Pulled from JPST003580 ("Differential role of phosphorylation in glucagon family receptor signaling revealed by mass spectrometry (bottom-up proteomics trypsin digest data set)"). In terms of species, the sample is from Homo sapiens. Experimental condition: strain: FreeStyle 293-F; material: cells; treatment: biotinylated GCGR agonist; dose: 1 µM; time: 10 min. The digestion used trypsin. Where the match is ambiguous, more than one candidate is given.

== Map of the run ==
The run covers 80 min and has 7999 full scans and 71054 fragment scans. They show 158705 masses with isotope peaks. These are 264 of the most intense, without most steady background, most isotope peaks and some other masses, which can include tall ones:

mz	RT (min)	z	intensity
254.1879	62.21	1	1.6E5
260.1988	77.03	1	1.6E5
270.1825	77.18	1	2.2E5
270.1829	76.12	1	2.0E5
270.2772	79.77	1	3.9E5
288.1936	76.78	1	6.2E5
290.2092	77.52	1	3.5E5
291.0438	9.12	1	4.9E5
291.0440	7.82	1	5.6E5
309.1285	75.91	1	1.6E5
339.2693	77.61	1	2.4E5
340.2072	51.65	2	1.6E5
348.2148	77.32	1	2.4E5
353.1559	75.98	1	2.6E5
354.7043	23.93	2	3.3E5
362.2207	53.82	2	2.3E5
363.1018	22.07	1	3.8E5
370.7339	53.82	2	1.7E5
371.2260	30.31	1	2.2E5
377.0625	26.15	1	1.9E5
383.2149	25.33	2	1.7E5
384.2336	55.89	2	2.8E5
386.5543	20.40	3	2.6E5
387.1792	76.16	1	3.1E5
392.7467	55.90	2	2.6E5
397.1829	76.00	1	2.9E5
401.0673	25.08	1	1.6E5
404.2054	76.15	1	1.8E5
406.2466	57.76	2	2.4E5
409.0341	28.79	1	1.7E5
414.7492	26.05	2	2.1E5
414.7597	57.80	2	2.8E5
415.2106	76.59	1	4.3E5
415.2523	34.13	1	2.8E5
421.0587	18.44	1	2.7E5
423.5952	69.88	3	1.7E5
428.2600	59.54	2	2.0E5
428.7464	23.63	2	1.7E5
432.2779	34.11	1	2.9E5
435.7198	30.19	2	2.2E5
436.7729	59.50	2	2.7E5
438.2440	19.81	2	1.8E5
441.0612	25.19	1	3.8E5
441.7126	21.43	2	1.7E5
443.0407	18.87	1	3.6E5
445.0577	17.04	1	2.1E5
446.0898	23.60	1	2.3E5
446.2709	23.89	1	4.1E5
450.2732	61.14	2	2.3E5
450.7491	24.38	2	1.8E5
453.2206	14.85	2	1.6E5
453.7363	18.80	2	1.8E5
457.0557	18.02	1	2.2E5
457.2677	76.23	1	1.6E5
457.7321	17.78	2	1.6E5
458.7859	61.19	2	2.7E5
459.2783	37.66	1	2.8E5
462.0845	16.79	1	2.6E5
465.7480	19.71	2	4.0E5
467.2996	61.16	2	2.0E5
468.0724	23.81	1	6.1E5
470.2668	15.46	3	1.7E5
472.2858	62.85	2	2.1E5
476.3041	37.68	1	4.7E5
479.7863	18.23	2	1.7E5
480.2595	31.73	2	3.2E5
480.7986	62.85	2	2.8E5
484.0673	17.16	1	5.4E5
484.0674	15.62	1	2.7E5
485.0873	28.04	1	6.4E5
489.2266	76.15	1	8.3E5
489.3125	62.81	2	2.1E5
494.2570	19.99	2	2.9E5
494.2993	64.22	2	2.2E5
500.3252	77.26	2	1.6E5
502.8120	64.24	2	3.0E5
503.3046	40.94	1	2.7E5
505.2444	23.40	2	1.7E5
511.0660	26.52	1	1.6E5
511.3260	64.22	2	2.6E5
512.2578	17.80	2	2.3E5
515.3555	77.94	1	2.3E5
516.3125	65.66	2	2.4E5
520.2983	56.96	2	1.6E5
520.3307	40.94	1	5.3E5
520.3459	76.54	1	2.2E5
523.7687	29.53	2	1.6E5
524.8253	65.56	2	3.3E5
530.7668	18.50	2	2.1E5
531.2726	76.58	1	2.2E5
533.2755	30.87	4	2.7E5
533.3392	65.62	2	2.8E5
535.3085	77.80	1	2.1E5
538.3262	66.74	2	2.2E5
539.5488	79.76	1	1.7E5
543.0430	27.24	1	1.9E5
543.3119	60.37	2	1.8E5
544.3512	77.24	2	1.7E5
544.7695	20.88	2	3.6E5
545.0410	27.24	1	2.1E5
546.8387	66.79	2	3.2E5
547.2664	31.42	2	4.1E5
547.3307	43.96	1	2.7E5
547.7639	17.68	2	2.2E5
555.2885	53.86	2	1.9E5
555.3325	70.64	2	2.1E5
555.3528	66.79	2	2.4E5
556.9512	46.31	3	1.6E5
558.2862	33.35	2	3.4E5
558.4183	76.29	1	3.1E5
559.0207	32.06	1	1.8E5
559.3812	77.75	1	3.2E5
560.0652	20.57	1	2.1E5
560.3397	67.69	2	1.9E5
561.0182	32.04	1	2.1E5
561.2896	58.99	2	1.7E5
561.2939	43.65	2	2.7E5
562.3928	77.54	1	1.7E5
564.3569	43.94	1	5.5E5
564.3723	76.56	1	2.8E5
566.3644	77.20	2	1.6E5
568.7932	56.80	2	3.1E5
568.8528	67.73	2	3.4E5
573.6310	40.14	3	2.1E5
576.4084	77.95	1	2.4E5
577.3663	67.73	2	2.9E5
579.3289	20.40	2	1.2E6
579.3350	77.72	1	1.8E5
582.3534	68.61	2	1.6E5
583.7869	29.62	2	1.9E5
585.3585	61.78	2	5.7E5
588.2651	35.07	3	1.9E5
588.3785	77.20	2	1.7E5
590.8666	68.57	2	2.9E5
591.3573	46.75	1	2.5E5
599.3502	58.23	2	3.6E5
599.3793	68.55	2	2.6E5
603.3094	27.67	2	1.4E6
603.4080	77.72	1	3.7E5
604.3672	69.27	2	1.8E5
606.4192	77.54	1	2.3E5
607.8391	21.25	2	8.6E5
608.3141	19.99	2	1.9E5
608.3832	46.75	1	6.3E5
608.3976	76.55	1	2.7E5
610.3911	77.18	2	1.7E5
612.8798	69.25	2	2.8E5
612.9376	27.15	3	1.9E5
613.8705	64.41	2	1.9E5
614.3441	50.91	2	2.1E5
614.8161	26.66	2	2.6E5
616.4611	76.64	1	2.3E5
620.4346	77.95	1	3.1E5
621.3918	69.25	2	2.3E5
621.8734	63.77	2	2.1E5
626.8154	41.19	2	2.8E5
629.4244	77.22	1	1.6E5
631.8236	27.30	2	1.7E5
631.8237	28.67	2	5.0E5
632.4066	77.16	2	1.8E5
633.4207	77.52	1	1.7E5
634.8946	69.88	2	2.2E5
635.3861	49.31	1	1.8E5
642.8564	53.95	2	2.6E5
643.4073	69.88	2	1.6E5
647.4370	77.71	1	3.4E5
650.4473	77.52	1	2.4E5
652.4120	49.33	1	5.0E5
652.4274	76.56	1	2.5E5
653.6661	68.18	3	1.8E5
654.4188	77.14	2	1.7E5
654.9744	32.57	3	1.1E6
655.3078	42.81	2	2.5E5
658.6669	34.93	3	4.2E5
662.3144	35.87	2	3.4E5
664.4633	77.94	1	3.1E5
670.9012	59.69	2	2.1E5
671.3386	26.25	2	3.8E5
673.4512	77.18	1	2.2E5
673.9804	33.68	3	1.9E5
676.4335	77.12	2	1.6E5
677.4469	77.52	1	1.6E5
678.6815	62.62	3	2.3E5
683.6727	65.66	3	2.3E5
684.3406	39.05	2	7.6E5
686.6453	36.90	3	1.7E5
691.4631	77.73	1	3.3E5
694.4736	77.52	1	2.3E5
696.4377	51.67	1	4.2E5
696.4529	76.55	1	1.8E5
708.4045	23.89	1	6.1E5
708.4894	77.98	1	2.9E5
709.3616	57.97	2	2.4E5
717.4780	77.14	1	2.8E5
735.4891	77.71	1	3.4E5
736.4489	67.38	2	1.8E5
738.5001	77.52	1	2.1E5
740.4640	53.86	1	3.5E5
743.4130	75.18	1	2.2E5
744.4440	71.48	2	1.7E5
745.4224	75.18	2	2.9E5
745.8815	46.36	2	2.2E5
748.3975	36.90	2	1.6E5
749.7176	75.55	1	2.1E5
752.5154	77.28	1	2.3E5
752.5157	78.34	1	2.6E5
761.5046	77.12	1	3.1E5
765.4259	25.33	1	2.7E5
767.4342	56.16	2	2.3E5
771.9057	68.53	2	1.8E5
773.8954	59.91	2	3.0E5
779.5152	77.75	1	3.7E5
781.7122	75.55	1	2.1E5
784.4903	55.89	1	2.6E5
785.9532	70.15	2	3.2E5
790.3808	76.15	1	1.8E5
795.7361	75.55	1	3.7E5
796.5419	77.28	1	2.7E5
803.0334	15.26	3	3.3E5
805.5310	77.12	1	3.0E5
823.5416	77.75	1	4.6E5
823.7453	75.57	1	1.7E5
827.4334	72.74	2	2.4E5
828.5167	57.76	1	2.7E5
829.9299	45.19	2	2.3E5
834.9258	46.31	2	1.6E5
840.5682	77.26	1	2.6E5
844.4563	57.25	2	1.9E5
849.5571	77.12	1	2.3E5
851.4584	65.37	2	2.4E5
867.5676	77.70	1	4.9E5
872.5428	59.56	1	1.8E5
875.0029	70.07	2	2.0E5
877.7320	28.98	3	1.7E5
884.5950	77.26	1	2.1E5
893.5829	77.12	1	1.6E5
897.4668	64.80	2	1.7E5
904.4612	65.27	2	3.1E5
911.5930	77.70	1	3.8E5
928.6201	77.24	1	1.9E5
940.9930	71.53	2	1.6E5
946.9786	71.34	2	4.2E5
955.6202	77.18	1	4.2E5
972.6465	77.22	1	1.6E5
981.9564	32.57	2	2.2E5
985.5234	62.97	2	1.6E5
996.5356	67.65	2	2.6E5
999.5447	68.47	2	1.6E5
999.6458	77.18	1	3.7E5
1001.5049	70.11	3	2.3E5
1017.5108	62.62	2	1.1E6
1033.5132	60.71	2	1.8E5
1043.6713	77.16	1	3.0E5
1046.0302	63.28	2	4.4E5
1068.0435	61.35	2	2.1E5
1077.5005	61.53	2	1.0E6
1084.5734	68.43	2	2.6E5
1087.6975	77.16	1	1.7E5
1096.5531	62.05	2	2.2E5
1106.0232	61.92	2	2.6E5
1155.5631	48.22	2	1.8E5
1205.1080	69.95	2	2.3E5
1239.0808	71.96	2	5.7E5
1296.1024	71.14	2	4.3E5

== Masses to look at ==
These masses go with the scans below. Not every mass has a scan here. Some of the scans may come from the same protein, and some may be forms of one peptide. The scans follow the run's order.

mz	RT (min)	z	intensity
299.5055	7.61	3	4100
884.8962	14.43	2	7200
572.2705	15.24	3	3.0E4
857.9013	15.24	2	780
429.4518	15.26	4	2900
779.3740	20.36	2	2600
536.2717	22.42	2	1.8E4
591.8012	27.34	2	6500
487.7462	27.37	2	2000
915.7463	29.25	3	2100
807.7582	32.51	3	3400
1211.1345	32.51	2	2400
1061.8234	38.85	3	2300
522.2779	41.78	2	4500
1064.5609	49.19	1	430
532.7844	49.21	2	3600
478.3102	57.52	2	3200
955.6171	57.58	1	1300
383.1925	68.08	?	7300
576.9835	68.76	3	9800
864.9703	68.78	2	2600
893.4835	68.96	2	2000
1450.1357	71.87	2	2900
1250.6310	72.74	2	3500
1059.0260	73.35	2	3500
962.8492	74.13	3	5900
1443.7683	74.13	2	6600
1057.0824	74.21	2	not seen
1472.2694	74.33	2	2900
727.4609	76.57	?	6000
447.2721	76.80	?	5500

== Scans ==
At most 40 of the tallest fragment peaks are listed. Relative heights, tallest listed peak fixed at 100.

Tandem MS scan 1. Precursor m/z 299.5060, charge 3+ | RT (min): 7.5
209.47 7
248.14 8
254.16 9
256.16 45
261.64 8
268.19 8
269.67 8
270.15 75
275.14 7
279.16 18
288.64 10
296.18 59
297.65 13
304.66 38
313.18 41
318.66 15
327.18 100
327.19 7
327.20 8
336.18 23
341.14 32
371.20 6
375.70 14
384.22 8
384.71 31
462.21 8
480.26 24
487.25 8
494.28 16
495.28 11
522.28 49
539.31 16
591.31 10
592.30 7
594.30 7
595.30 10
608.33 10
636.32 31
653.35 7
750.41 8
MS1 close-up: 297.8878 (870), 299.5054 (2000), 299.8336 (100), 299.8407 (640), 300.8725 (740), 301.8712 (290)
Putative peptide: RRPENPK
Estimated probability: 0.80
Protein: Y-box-binding protein 1 (YBX1, P67809), if the peptide is right
Fragment ions: 254.16 (int RP), 270.15 (b4^2+), 296.18 (b2-NH3), 318.66 (b5-NH3^2+), 327.18 (b5^2+), 375.70 (b6^2+), 487.25 (y4), 522.28 (b4-NH3), 539.31 (b4), 636.32 (b5-NH3), 653.35 (b5), 750.41 (b6)

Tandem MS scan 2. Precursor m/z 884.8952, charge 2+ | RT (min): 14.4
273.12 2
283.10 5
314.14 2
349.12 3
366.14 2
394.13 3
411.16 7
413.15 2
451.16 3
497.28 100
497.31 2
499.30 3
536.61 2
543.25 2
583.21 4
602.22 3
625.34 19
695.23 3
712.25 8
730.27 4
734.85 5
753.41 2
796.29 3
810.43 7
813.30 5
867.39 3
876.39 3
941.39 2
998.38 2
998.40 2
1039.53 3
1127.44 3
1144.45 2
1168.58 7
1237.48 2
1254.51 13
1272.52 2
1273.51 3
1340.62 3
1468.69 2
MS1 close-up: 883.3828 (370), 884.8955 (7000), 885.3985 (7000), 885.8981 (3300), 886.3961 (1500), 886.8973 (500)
Putative peptide: [+57.0215]-ENQGDETQGQQPPQR
Estimated probability: 0.50
Close rivals: E[+57.0215]NQGDETQGQQPPQR (confidence 0.15)
Protein: Y-box-binding protein 1 (YBX1, P67809), if the peptide is right
Fragment ions under the best match: 273.12 (a2), 283.10 (b2-H2O), 411.16 (b3-H2O), 497.28 (y4), 583.21 (b5-H2O), 625.34 (y5), 712.25 (b6-H2O), 730.27 (b6), 734.85 (y13^2+), 753.41 (y6), 810.43 (y7), 813.30 (b7-H2O), 876.39 (precursor-NH3^2+), 998.38 (b9-H2O), 1039.53 (y9), 1127.44 (b10-NH3), 1144.45 (b10), 1168.58 (y10), 1254.51 (b11-H2O), 1272.52 (b11), 1340.62 (y12), 1468.69 (y13)

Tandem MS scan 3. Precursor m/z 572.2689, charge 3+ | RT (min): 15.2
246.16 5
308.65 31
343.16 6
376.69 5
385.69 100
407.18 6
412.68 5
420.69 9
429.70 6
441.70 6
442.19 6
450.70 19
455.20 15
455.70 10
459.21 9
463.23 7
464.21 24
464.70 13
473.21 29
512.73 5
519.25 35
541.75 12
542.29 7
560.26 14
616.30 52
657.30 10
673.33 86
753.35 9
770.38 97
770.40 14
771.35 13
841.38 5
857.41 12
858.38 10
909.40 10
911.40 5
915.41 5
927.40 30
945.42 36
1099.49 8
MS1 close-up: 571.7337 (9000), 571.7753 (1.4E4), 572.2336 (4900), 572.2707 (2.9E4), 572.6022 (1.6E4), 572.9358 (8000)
Putative peptide: GPHHLDNSSPGPGSEAR
Estimated probability: 0.99
Protein: Ataxin-2-like protein (ATXN2L, Q8WWM7)
Fragment ions: 246.16 (y2), 308.65 (y6^2+), 343.16 (int LDN), 376.69 (y8-H2O^2+), 385.69 (y8^2+), 420.69 (b8-H2O^2+), 429.70 (b8^2+), 442.19 (int PGSEA), 464.21 (b9-H2O^2+), 464.70 (b9-NH3^2+), 473.21 (b9^2+), 512.73 (b10-H2O^2+), 519.25 (y5), 542.29 (b5), 616.30 (y6), 657.30 (b6), 673.33 (y7), 753.35 (b7-H2O), 770.38 (y8), 771.35 (b7), 857.41 (y9), 858.38 (b8), 927.40 (b9-H2O), 945.42 (b9), 1099.49 (b11)

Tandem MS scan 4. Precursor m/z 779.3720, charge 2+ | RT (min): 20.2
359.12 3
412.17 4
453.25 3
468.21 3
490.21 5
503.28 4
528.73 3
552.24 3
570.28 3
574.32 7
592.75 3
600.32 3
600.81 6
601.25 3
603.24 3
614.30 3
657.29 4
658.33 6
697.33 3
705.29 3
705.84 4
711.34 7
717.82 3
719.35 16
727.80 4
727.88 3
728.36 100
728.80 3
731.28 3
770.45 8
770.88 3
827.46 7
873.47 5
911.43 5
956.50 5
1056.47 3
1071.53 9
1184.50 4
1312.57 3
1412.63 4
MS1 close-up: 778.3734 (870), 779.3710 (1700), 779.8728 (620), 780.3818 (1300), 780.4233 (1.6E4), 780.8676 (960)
Putative peptide: [+57.0215]-GEDKDEGPVAEQVK
Estimated probability: 0.65
Protein: Ataxin-2-like protein (ATXN2L, Q8WWM7), if the peptide is right
Fragment ions: 359.12 (b3), 503.28 (y4), 574.32 (y5), 592.75 (b11^2+), 600.32 (y11^2+), 731.28 (b6), 770.45 (y7), 827.46 (y8), 956.50 (y9), 1071.53 (y10), 1184.50 (b11), 1312.57 (b12)

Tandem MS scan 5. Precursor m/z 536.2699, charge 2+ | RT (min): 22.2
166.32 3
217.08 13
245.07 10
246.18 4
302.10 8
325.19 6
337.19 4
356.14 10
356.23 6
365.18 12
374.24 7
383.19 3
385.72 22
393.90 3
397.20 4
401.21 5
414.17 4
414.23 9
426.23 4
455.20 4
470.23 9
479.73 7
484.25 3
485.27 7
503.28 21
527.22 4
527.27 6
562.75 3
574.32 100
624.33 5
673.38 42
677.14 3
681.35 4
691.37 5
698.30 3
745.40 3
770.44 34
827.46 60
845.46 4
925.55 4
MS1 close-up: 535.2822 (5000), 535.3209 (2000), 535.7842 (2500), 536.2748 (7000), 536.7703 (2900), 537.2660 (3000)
Putative peptide: DEGPVAEQVK
Estimated probability: 0.99
Protein: Ataxin-2-like protein (ATXN2L, Q8WWM7)
Fragment ions: 217.08 (a2), 245.07 (b2), 246.18 (y2), 302.10 (b3), 325.19 (int GPVA), 356.23 (y3-H2O), 374.24 (y3), 383.19 (int EGPV), 385.72 (y7^2+), 414.23 (y8^2+), 485.27 (y4-H2O), 503.28 (y4), 527.27 (precursor-H2O^2+), 574.32 (y5), 624.33 (int PVAEQV), 673.38 (y6), 698.30 (b7), 770.44 (y7), 827.46 (y8)

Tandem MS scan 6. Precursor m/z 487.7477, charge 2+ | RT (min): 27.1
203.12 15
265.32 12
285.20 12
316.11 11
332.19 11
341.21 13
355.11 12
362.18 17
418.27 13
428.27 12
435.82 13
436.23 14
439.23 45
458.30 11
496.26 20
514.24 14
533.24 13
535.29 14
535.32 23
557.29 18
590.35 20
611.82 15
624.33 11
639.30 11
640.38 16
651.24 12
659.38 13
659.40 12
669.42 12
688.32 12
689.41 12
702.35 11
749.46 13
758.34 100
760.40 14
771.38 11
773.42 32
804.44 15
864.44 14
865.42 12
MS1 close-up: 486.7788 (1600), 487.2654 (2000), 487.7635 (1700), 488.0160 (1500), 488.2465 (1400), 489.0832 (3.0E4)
Putative peptide: DVD[+57.0215]GATLAR
Estimated probability: 0.30
Close rivals: [+57.0215]-DVDGATLAR (confidence 0.05)
Protein: Alpha-internexin (INA, Q16352), if the peptide is right
Fragment ions under the best match: 760.40 (y7)

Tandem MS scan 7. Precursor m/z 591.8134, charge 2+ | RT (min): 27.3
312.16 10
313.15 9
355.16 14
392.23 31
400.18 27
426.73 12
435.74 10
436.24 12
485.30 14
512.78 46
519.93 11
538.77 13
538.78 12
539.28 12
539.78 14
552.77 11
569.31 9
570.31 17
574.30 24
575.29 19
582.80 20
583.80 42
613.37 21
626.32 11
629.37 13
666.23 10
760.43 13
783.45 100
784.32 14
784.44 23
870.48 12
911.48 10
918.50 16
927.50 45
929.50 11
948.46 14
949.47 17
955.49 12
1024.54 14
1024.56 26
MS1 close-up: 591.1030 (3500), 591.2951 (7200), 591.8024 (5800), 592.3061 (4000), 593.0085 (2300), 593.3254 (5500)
Putative peptide: [+57.0215]-TPGSPGNLQVR
Estimated probability: 0.90
Protein: Glutaminyl-peptide cyclotransferase-like protein (QPCTL, Q9NXS2)
Fragment ions: 313.15 (b3), 392.23 (y7^2+), 400.18 (b4), 426.73 (y8-H2O^2+), 435.74 (y8^2+), 512.78 (y10^2+), 582.80 (precursor-H2O^2+), 629.37 (y5), 783.45 (y7), 870.48 (y8), 927.50 (y9), 1024.56 (y10)

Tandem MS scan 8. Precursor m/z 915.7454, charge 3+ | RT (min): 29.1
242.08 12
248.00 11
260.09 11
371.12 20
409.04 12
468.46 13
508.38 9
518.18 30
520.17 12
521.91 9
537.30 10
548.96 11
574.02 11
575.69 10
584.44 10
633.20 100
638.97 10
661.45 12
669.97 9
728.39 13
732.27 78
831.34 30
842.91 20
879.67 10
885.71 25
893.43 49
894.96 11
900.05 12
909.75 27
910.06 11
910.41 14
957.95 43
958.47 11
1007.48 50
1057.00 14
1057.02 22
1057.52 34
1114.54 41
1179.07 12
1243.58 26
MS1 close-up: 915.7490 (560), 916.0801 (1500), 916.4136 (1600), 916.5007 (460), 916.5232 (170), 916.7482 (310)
Putative peptide: [+57.0215]-SDEEC[+57.0215]RQVYPGKITDNM[+15.9949]LC[+57.0215]AGTK
Estimated probability: 0.35
Protein: Kallikrein-13 (KLK13, Q9UKR3), if the peptide is right
Fragment ions: 242.08 (b2-H2O), 260.09 (b2), 371.12 (b3-H2O), 518.18 (b4), 842.91 (y15^2+), 909.75 (precursor-H2O^3+), 910.41 (y8), 1114.54 (y19^2+), 1179.07 (y20^2+), 1243.58 (y21^2+)

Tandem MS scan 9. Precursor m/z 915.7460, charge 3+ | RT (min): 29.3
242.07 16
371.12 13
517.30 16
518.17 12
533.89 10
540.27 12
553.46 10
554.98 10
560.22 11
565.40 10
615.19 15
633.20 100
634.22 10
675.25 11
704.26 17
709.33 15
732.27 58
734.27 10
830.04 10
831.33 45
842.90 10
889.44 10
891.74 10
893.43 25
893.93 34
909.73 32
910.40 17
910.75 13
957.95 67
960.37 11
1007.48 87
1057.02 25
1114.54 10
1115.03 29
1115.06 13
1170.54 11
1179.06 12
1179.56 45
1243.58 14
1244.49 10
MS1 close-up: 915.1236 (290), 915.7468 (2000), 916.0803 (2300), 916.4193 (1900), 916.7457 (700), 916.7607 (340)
Putative peptide: [+57.0215]-SDEEC[+57.0215]RQVYPGKITDNM[+15.9949]LC[+57.0215]AGTK
Estimated probability: 0.40
Protein: Kallikrein-13 (KLK13, Q9UKR3), if the peptide is right
Fragment ions: 242.07 (b2-H2O), 371.12 (b3-H2O), 518.17 (b4), 842.90 (y15^2+), 909.73 (precursor-H2O^3+), 910.40 (y8), 1114.54 (y19^2+), 1170.54 (y20-NH3^2+), 1179.06 (y20^2+), 1243.58 (y21^2+)

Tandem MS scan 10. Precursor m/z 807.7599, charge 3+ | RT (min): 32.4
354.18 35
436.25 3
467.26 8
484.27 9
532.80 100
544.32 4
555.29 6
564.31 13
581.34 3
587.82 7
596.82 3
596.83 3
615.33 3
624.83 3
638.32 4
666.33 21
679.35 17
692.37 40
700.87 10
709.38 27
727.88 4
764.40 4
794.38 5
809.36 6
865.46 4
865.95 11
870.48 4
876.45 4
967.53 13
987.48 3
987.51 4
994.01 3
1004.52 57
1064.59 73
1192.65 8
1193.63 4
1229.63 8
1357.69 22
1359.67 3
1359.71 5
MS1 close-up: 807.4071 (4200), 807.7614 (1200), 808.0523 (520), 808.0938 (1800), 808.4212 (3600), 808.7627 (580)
Putative peptide: PQPLQQPSQPQQPPPTQQAVAR
Estimated probability: 0.90
Protein: Ataxin-2-like protein (ATXN2L, Q8WWM7)
Fragment ions: 354.18 (int QQP), 436.25 (b4), 484.27 (y9^2+), 532.80 (y10^2+), 544.32 (y5), 564.31 (b5), 587.82 (y11-H2O^2+), 596.83 (y11^2+), 666.33 (int PSQPQQ), 692.37 (b6), 700.87 (y13-NH3^2+), 709.38 (y13^2+), 764.40 (y14-H2O^2+), 865.46 (y16^2+), 870.48 (y8), 876.45 (b8), 967.53 (y9), 987.48 (b9-NH3), 1004.52 (b9), 1064.59 (y10), 1192.65 (y11), 1229.63 (b11), 1357.69 (b12)

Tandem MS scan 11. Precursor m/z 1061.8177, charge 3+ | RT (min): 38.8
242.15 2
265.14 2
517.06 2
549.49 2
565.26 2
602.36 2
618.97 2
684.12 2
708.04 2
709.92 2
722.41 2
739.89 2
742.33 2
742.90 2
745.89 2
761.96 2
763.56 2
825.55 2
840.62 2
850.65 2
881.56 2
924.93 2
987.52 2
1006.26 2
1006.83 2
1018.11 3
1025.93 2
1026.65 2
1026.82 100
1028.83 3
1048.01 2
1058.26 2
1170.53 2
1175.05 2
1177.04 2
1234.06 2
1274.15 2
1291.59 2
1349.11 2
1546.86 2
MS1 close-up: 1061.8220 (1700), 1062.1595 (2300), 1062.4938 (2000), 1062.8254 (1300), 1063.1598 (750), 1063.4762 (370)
Putative peptide: no peptide assigned

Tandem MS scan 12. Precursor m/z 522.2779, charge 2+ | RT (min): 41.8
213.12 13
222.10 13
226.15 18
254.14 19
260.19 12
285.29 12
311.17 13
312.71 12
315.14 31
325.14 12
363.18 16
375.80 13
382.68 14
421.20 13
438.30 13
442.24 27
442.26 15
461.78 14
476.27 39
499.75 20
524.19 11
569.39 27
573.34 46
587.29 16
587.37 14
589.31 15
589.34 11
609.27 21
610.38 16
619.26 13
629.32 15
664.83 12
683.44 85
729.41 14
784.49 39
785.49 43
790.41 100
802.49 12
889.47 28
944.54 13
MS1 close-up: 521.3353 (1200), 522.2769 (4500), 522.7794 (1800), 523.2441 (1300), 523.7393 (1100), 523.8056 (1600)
Putative peptide: unassigned

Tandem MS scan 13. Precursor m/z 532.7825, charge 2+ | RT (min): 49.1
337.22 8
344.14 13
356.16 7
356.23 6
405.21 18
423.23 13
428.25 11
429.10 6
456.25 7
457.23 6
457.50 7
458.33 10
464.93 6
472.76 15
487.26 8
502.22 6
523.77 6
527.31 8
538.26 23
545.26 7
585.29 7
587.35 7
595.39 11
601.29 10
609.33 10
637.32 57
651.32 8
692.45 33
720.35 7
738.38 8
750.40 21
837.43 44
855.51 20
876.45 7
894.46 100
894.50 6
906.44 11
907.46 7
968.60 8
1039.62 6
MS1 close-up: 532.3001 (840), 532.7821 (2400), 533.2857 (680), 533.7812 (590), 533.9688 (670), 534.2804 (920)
Putative peptide: [+57.0215]-LGSLVDEFK
Estimated probability: 0.85
Protein: X-ray repair cross-complementing protein 6 (XRCC6, P12956)
Fragment ions: 405.21 (y3-H2O), 423.23 (y3), 428.25 (b4), 523.77 (precursor-H2O^2+), 527.31 (b5), 538.26 (y4), 637.32 (y5), 750.40 (y6), 837.43 (y7), 876.45 (y8-H2O), 894.46 (y8)

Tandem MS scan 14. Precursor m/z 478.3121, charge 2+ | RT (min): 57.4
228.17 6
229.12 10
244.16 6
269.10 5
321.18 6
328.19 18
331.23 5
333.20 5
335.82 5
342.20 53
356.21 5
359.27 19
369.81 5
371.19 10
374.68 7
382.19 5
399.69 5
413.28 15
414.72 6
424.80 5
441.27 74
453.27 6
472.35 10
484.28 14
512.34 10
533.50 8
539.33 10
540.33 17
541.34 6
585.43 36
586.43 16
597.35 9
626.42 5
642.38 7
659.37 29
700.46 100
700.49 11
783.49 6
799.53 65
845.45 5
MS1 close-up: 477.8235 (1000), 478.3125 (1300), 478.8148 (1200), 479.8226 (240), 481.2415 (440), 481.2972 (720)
Putative peptide: [+57.0215]-VVDLLVIK
Estimated probability: 0.90
Protein: NADH dehydrogenase [ubiquinone] 1 alpha subcomplex subunit 6 (NDUFA6, P56556)
Fragment ions: 228.17 (a2), 229.12 (int DL), 328.19 (int VDL), 342.20 (int DLL), 359.27 (y3), 371.19 (b3), 441.27 (int VDLL), 472.35 (y4), 484.28 (b4), 585.43 (y5), 700.46 (y6), 799.53 (y7)

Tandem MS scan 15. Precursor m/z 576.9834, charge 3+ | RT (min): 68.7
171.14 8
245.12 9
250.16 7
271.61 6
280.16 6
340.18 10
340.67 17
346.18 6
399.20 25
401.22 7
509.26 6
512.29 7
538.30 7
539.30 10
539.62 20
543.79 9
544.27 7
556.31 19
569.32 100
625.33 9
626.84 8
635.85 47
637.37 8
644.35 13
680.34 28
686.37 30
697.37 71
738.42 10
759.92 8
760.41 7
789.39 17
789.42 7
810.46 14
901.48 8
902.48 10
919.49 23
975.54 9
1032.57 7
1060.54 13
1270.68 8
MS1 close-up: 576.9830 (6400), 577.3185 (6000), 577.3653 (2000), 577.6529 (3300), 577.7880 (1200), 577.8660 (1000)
Putative peptide: LPFTPLSYIQGLSHR
Estimated probability: 0.99
Protein: Calcium load-activated calcium channel (TMCO1, Q9UM00)
Fragment ions: 340.18 (y6-H2O^2+), 340.67 (y6-NH3^2+), 346.18 (int PFT), 399.20 (y3), 512.29 (y4), 538.30 (b5-H2O), 556.31 (b5), 569.32 (y5), 626.84 (y11-H2O^2+), 635.85 (y11^2+), 680.34 (y6-NH3), 686.37 (y12^2+), 697.37 (y6), 738.42 (b7-H2O), 759.92 (y13^2+), 810.46 (y7), 901.48 (b8-H2O), 919.49 (b8), 1032.57 (b9), 1060.54 (y9), 1270.68 (y11)

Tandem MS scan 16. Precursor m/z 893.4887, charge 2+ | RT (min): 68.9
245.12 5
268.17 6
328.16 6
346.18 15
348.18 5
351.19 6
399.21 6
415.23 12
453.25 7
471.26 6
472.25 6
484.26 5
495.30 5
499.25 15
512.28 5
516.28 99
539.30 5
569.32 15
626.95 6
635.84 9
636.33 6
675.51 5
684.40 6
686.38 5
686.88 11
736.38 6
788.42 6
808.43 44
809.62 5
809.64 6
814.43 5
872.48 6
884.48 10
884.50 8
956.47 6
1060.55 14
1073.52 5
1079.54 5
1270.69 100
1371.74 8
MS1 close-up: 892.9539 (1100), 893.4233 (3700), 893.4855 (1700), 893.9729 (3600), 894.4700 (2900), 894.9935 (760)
Against scan 15, the neutral mass is about 57.03 Da heavier. Recurring here: that scan's y3, y5, y9, y11, y11^2+ and y12^2+.
Putative peptide: [+57.0215]-LPFTPLSYIQGLSHR
Estimated probability: 0.90
Protein: Calcium load-activated calcium channel (TMCO1, Q9UM00)
Fragment ions: 268.17 (b2), 346.18 (int PFT), 399.21 (y3), 415.23 (b3), 516.28 (b4), 569.32 (y5), 635.84 (y11^2+), 686.38 (y12^2+), 808.43 (y14^2+), 884.48 (precursor-H2O^2+), 1060.55 (y9), 1270.69 (y11), 1371.74 (y12)

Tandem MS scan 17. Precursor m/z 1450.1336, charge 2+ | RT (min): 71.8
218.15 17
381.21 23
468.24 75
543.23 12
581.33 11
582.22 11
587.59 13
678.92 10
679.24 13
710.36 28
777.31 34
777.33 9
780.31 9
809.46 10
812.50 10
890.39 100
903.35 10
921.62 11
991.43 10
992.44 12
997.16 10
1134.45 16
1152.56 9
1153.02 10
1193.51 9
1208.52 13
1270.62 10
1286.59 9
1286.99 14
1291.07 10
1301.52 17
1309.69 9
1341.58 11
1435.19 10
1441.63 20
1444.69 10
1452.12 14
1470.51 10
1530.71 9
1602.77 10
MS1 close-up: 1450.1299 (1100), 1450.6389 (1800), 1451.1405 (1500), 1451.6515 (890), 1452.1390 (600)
Putative peptide: [+57.0215]-FDENDVITC[+57.0215]FANFESDEVELSYAK
Estimated probability: 0.35
Protein: Heterogeneous nuclear ribonucleoprotein U (HNRNPU, Q00839), if the peptide is right
Fragment ions: 381.21 (y3), 468.24 (y4), 581.33 (y5), 710.36 (y6), 777.31 (b6), 809.46 (y7), 890.39 (b7), 991.43 (b8), 992.44 (b8 isotope), 1134.45 (b9-NH3), 1441.63 (precursor-NH3^2+), 1530.71 (y13)

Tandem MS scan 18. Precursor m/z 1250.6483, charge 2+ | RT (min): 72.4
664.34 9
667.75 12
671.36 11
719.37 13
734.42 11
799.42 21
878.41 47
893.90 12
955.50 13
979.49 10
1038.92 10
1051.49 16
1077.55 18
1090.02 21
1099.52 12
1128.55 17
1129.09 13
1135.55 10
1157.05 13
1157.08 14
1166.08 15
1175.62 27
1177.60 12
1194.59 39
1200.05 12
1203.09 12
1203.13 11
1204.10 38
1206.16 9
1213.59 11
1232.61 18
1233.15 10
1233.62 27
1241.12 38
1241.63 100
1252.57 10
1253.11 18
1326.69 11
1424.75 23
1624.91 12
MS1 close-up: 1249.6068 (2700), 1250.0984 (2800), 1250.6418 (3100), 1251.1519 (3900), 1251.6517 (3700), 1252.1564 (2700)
Putative peptide: [+57.0215]-GLLC[+57.0215]GLGAGVAEAVVVVC[+57.0215]PMETIK
Estimated probability: 0.25
Protein: Tricarboxylate transport protein, mitochondrial (SLC25A1, P53007), if the peptide is right
Fragment ions: 671.36 (b6), 799.42 (b8), 878.41 (y7), 955.50 (b10), 1175.62 (y10), 1424.75 (b15)

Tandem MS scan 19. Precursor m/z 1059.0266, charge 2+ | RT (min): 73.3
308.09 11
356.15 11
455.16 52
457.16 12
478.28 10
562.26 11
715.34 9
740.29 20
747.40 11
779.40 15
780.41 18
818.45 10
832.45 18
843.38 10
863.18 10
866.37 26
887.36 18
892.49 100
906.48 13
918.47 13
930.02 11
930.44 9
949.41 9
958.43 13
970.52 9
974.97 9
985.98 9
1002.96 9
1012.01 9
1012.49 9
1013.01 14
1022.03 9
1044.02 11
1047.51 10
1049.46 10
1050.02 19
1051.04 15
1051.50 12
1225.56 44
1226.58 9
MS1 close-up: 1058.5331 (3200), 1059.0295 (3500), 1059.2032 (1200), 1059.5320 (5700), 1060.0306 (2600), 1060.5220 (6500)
Putative peptide: LGGHITAEIPQIFDAVFEC[+57.0215]
Estimated probability: 0.90
Protein: Exportin-1 (XPO1, O14980)
Fragment ions: 308.09 (y2), 455.16 (y3), 478.28 (b5), 740.29 (y6), 779.40 (b8), 887.36 (y7), 892.49 (b9), 1050.02 (precursor-H2O^2+), 1225.56 (y10)

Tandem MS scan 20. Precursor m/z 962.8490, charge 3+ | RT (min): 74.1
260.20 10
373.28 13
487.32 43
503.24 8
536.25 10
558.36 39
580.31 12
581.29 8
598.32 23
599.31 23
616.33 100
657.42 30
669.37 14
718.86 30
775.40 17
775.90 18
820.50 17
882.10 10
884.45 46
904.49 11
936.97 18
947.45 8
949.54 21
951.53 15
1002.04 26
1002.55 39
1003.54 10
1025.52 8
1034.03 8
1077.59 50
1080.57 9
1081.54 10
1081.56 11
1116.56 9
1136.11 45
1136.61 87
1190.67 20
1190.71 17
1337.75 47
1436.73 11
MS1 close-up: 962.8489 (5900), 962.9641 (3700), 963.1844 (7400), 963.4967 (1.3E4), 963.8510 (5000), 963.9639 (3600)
Putative peptide: ISTSLNPGNPVNNQIFLQEYVANLLK
Estimated probability: 0.99
Protein: Exportin-1 (XPO1, O14980)
Fragment ions: 260.20 (y2), 373.28 (y3), 487.32 (y4), 558.36 (y5), 598.32 (b6-H2O), 599.31 (b6-NH3), 616.33 (b6), 657.42 (y6), 669.37 (y11^2+), 820.50 (y7), 884.45 (b9), 949.54 (y8), 1002.04 (y17^2+), 1002.55 (y17^2+ isotope), 1077.59 (y9), 1080.57 (b11), 1081.56 (b11 isotope), 1136.11 (y20^2+), 1136.61 (y20^2+ isotope), 1190.67 (y10), 1337.75 (y11), 1436.73 (b14)

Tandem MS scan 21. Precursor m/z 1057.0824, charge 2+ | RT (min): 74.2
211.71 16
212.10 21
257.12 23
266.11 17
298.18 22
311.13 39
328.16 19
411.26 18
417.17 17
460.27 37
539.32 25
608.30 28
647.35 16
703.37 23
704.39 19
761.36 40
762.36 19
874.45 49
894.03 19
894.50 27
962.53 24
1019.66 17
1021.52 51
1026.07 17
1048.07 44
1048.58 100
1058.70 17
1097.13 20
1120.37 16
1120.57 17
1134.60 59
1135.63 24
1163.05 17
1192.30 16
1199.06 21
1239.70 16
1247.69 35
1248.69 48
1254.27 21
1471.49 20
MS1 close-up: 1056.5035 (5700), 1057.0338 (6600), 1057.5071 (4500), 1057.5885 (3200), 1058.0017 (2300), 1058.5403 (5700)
Putative peptide: [+57.0215]-QAAPVTLQLLFLDGEEALK
Estimated probability: 0.35
Protein: Glutaminyl-peptide cyclotransferase-like protein (QPCTL, Q9NXS2), if the peptide is right
Fragment ions: 257.12 (b2), 298.18 (int PVT), 311.13 (b3-NH3), 328.16 (b3), 411.26 (int PVTL), 460.27 (y4), 539.32 (int PVTLQ), 608.30 (b6-NH3), 761.36 (y7), 874.45 (y8), 962.53 (b9-NH3), 1021.52 (y9), 1048.07 (precursor-H2O^2+), 1048.58 (precursor-NH3^2+), 1134.60 (y10), 1239.70 (b11), 1247.69 (y11), 1248.69 (y11 isotope)

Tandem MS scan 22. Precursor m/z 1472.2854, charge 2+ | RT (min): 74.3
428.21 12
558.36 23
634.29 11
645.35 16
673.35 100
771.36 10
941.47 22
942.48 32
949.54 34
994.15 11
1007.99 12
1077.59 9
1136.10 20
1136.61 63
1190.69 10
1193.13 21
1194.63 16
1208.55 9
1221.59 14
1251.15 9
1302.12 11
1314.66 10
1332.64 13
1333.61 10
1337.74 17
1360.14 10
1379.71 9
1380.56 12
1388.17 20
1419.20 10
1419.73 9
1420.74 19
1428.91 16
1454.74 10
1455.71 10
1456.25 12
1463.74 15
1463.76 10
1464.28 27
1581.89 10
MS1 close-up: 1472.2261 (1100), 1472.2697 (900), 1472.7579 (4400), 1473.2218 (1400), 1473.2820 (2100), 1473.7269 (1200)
Putative peptide: [+57.0215]-ISTSLNPGNPVNNQIFLQEYVANLLK
Estimated probability: 0.40
Protein: Exportin-1 (XPO1, O14980), if the peptide is right
Fragment ions: 428.21 (b4-H2O), 558.36 (y5), 673.35 (b6), 941.47 (b9), 949.54 (y8), 1077.59 (y9), 1136.10 (y20^2+), 1190.69 (y10), 1193.13 (y21^2+), 1337.74 (y11), 1463.76 (precursor-NH3^2+)

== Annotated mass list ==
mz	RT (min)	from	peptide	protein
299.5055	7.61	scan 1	RRPENPK (uncertain)	YBX1, if the peptide is right
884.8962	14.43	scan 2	[+57.0215]-ENQGDETQGQQPPQR (uncertain)	YBX1, if the peptide is right
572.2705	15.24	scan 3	GPHHLDNSSPGPGSEAR	ATXN2L
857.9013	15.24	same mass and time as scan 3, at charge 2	GPHHLDNSSPGPGSEAR	ATXN2L
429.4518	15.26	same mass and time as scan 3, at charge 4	GPHHLDNSSPGPGSEAR	ATXN2L
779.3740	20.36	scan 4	[+57.0215]-GEDKDEGPVAEQVK (uncertain)	ATXN2L, if the peptide is right
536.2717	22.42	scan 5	DEGPVAEQVK	ATXN2L
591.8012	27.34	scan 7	[+57.0215]-TPGSPGNLQVR	QPCTL
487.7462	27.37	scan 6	DVD[+57.0215]GATLAR (only a guess)	INA, if the peptide is right
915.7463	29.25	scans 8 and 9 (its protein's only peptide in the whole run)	[+57.0215]-SDEEC[+57.0215]RQVYPGKITDNM[+15.9949]LC[+57.0215]AGTK (only a guess)	KLK13, if the peptide is right (rests on one peptide)
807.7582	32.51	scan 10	PQPLQQPSQPQQPPPTQQAVAR	ATXN2L
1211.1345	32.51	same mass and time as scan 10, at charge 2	PQPLQQPSQPQQPPPTQQAVAR	ATXN2L
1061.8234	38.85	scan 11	unknown	-
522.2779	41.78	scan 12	unknown	-
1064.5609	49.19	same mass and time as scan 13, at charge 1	[+57.0215]-LGSLVDEFK	XRCC6
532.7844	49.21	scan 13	[+57.0215]-LGSLVDEFK	XRCC6
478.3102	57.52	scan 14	[+57.0215]-VVDLLVIK	NDUFA6
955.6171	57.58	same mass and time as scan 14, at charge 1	[+57.0215]-VVDLLVIK	NDUFA6
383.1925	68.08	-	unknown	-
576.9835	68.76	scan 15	LPFTPLSYIQGLSHR	TMCO1
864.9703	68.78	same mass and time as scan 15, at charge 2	LPFTPLSYIQGLSHR	TMCO1
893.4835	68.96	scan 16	[+57.0215]-LPFTPLSYIQGLSHR	TMCO1
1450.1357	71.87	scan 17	[+57.0215]-FDENDVITC[+57.0215]FANFESDEVELSYAK (only a guess)	HNRNPU, if the peptide is right
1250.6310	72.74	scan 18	[+57.0215]-GLLC[+57.0215]GLGAGVAEAVVVVC[+57.0215]PMETIK (only a guess)	SLC25A1, if the peptide is right
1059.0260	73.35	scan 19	LGGHITAEIPQIFDAVFEC[+57.0215]	XPO1
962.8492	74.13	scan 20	ISTSLNPGNPVNNQIFLQEYVANLLK	XPO1
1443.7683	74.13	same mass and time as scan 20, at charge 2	ISTSLNPGNPVNNQIFLQEYVANLLK	XPO1
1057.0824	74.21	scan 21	[+57.0215]-QAAPVTLQLLFLDGEEALK (only a guess)	QPCTL, if the peptide is right
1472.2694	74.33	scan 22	[+57.0215]-ISTSLNPGNPVNNQIFLQEYVANLLK (only a guess)	XPO1, if the peptide is right
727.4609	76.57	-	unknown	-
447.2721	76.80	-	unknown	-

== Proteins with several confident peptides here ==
- Scans 3, 5 and 10: 3 peptides of Ataxin-2-like protein (ATXN2L, Q8WWM7). These scans cover residues 4-25, 383-399 and 646-655 of its 1075 residues. Scan 4 may belong here too.
- Scans 19 and 20: 2 peptides of Exportin-1 (XPO1, O14980). These scans cover residues 811-829 and 958-983 of its 1071 residues. Scan 22 may belong here too.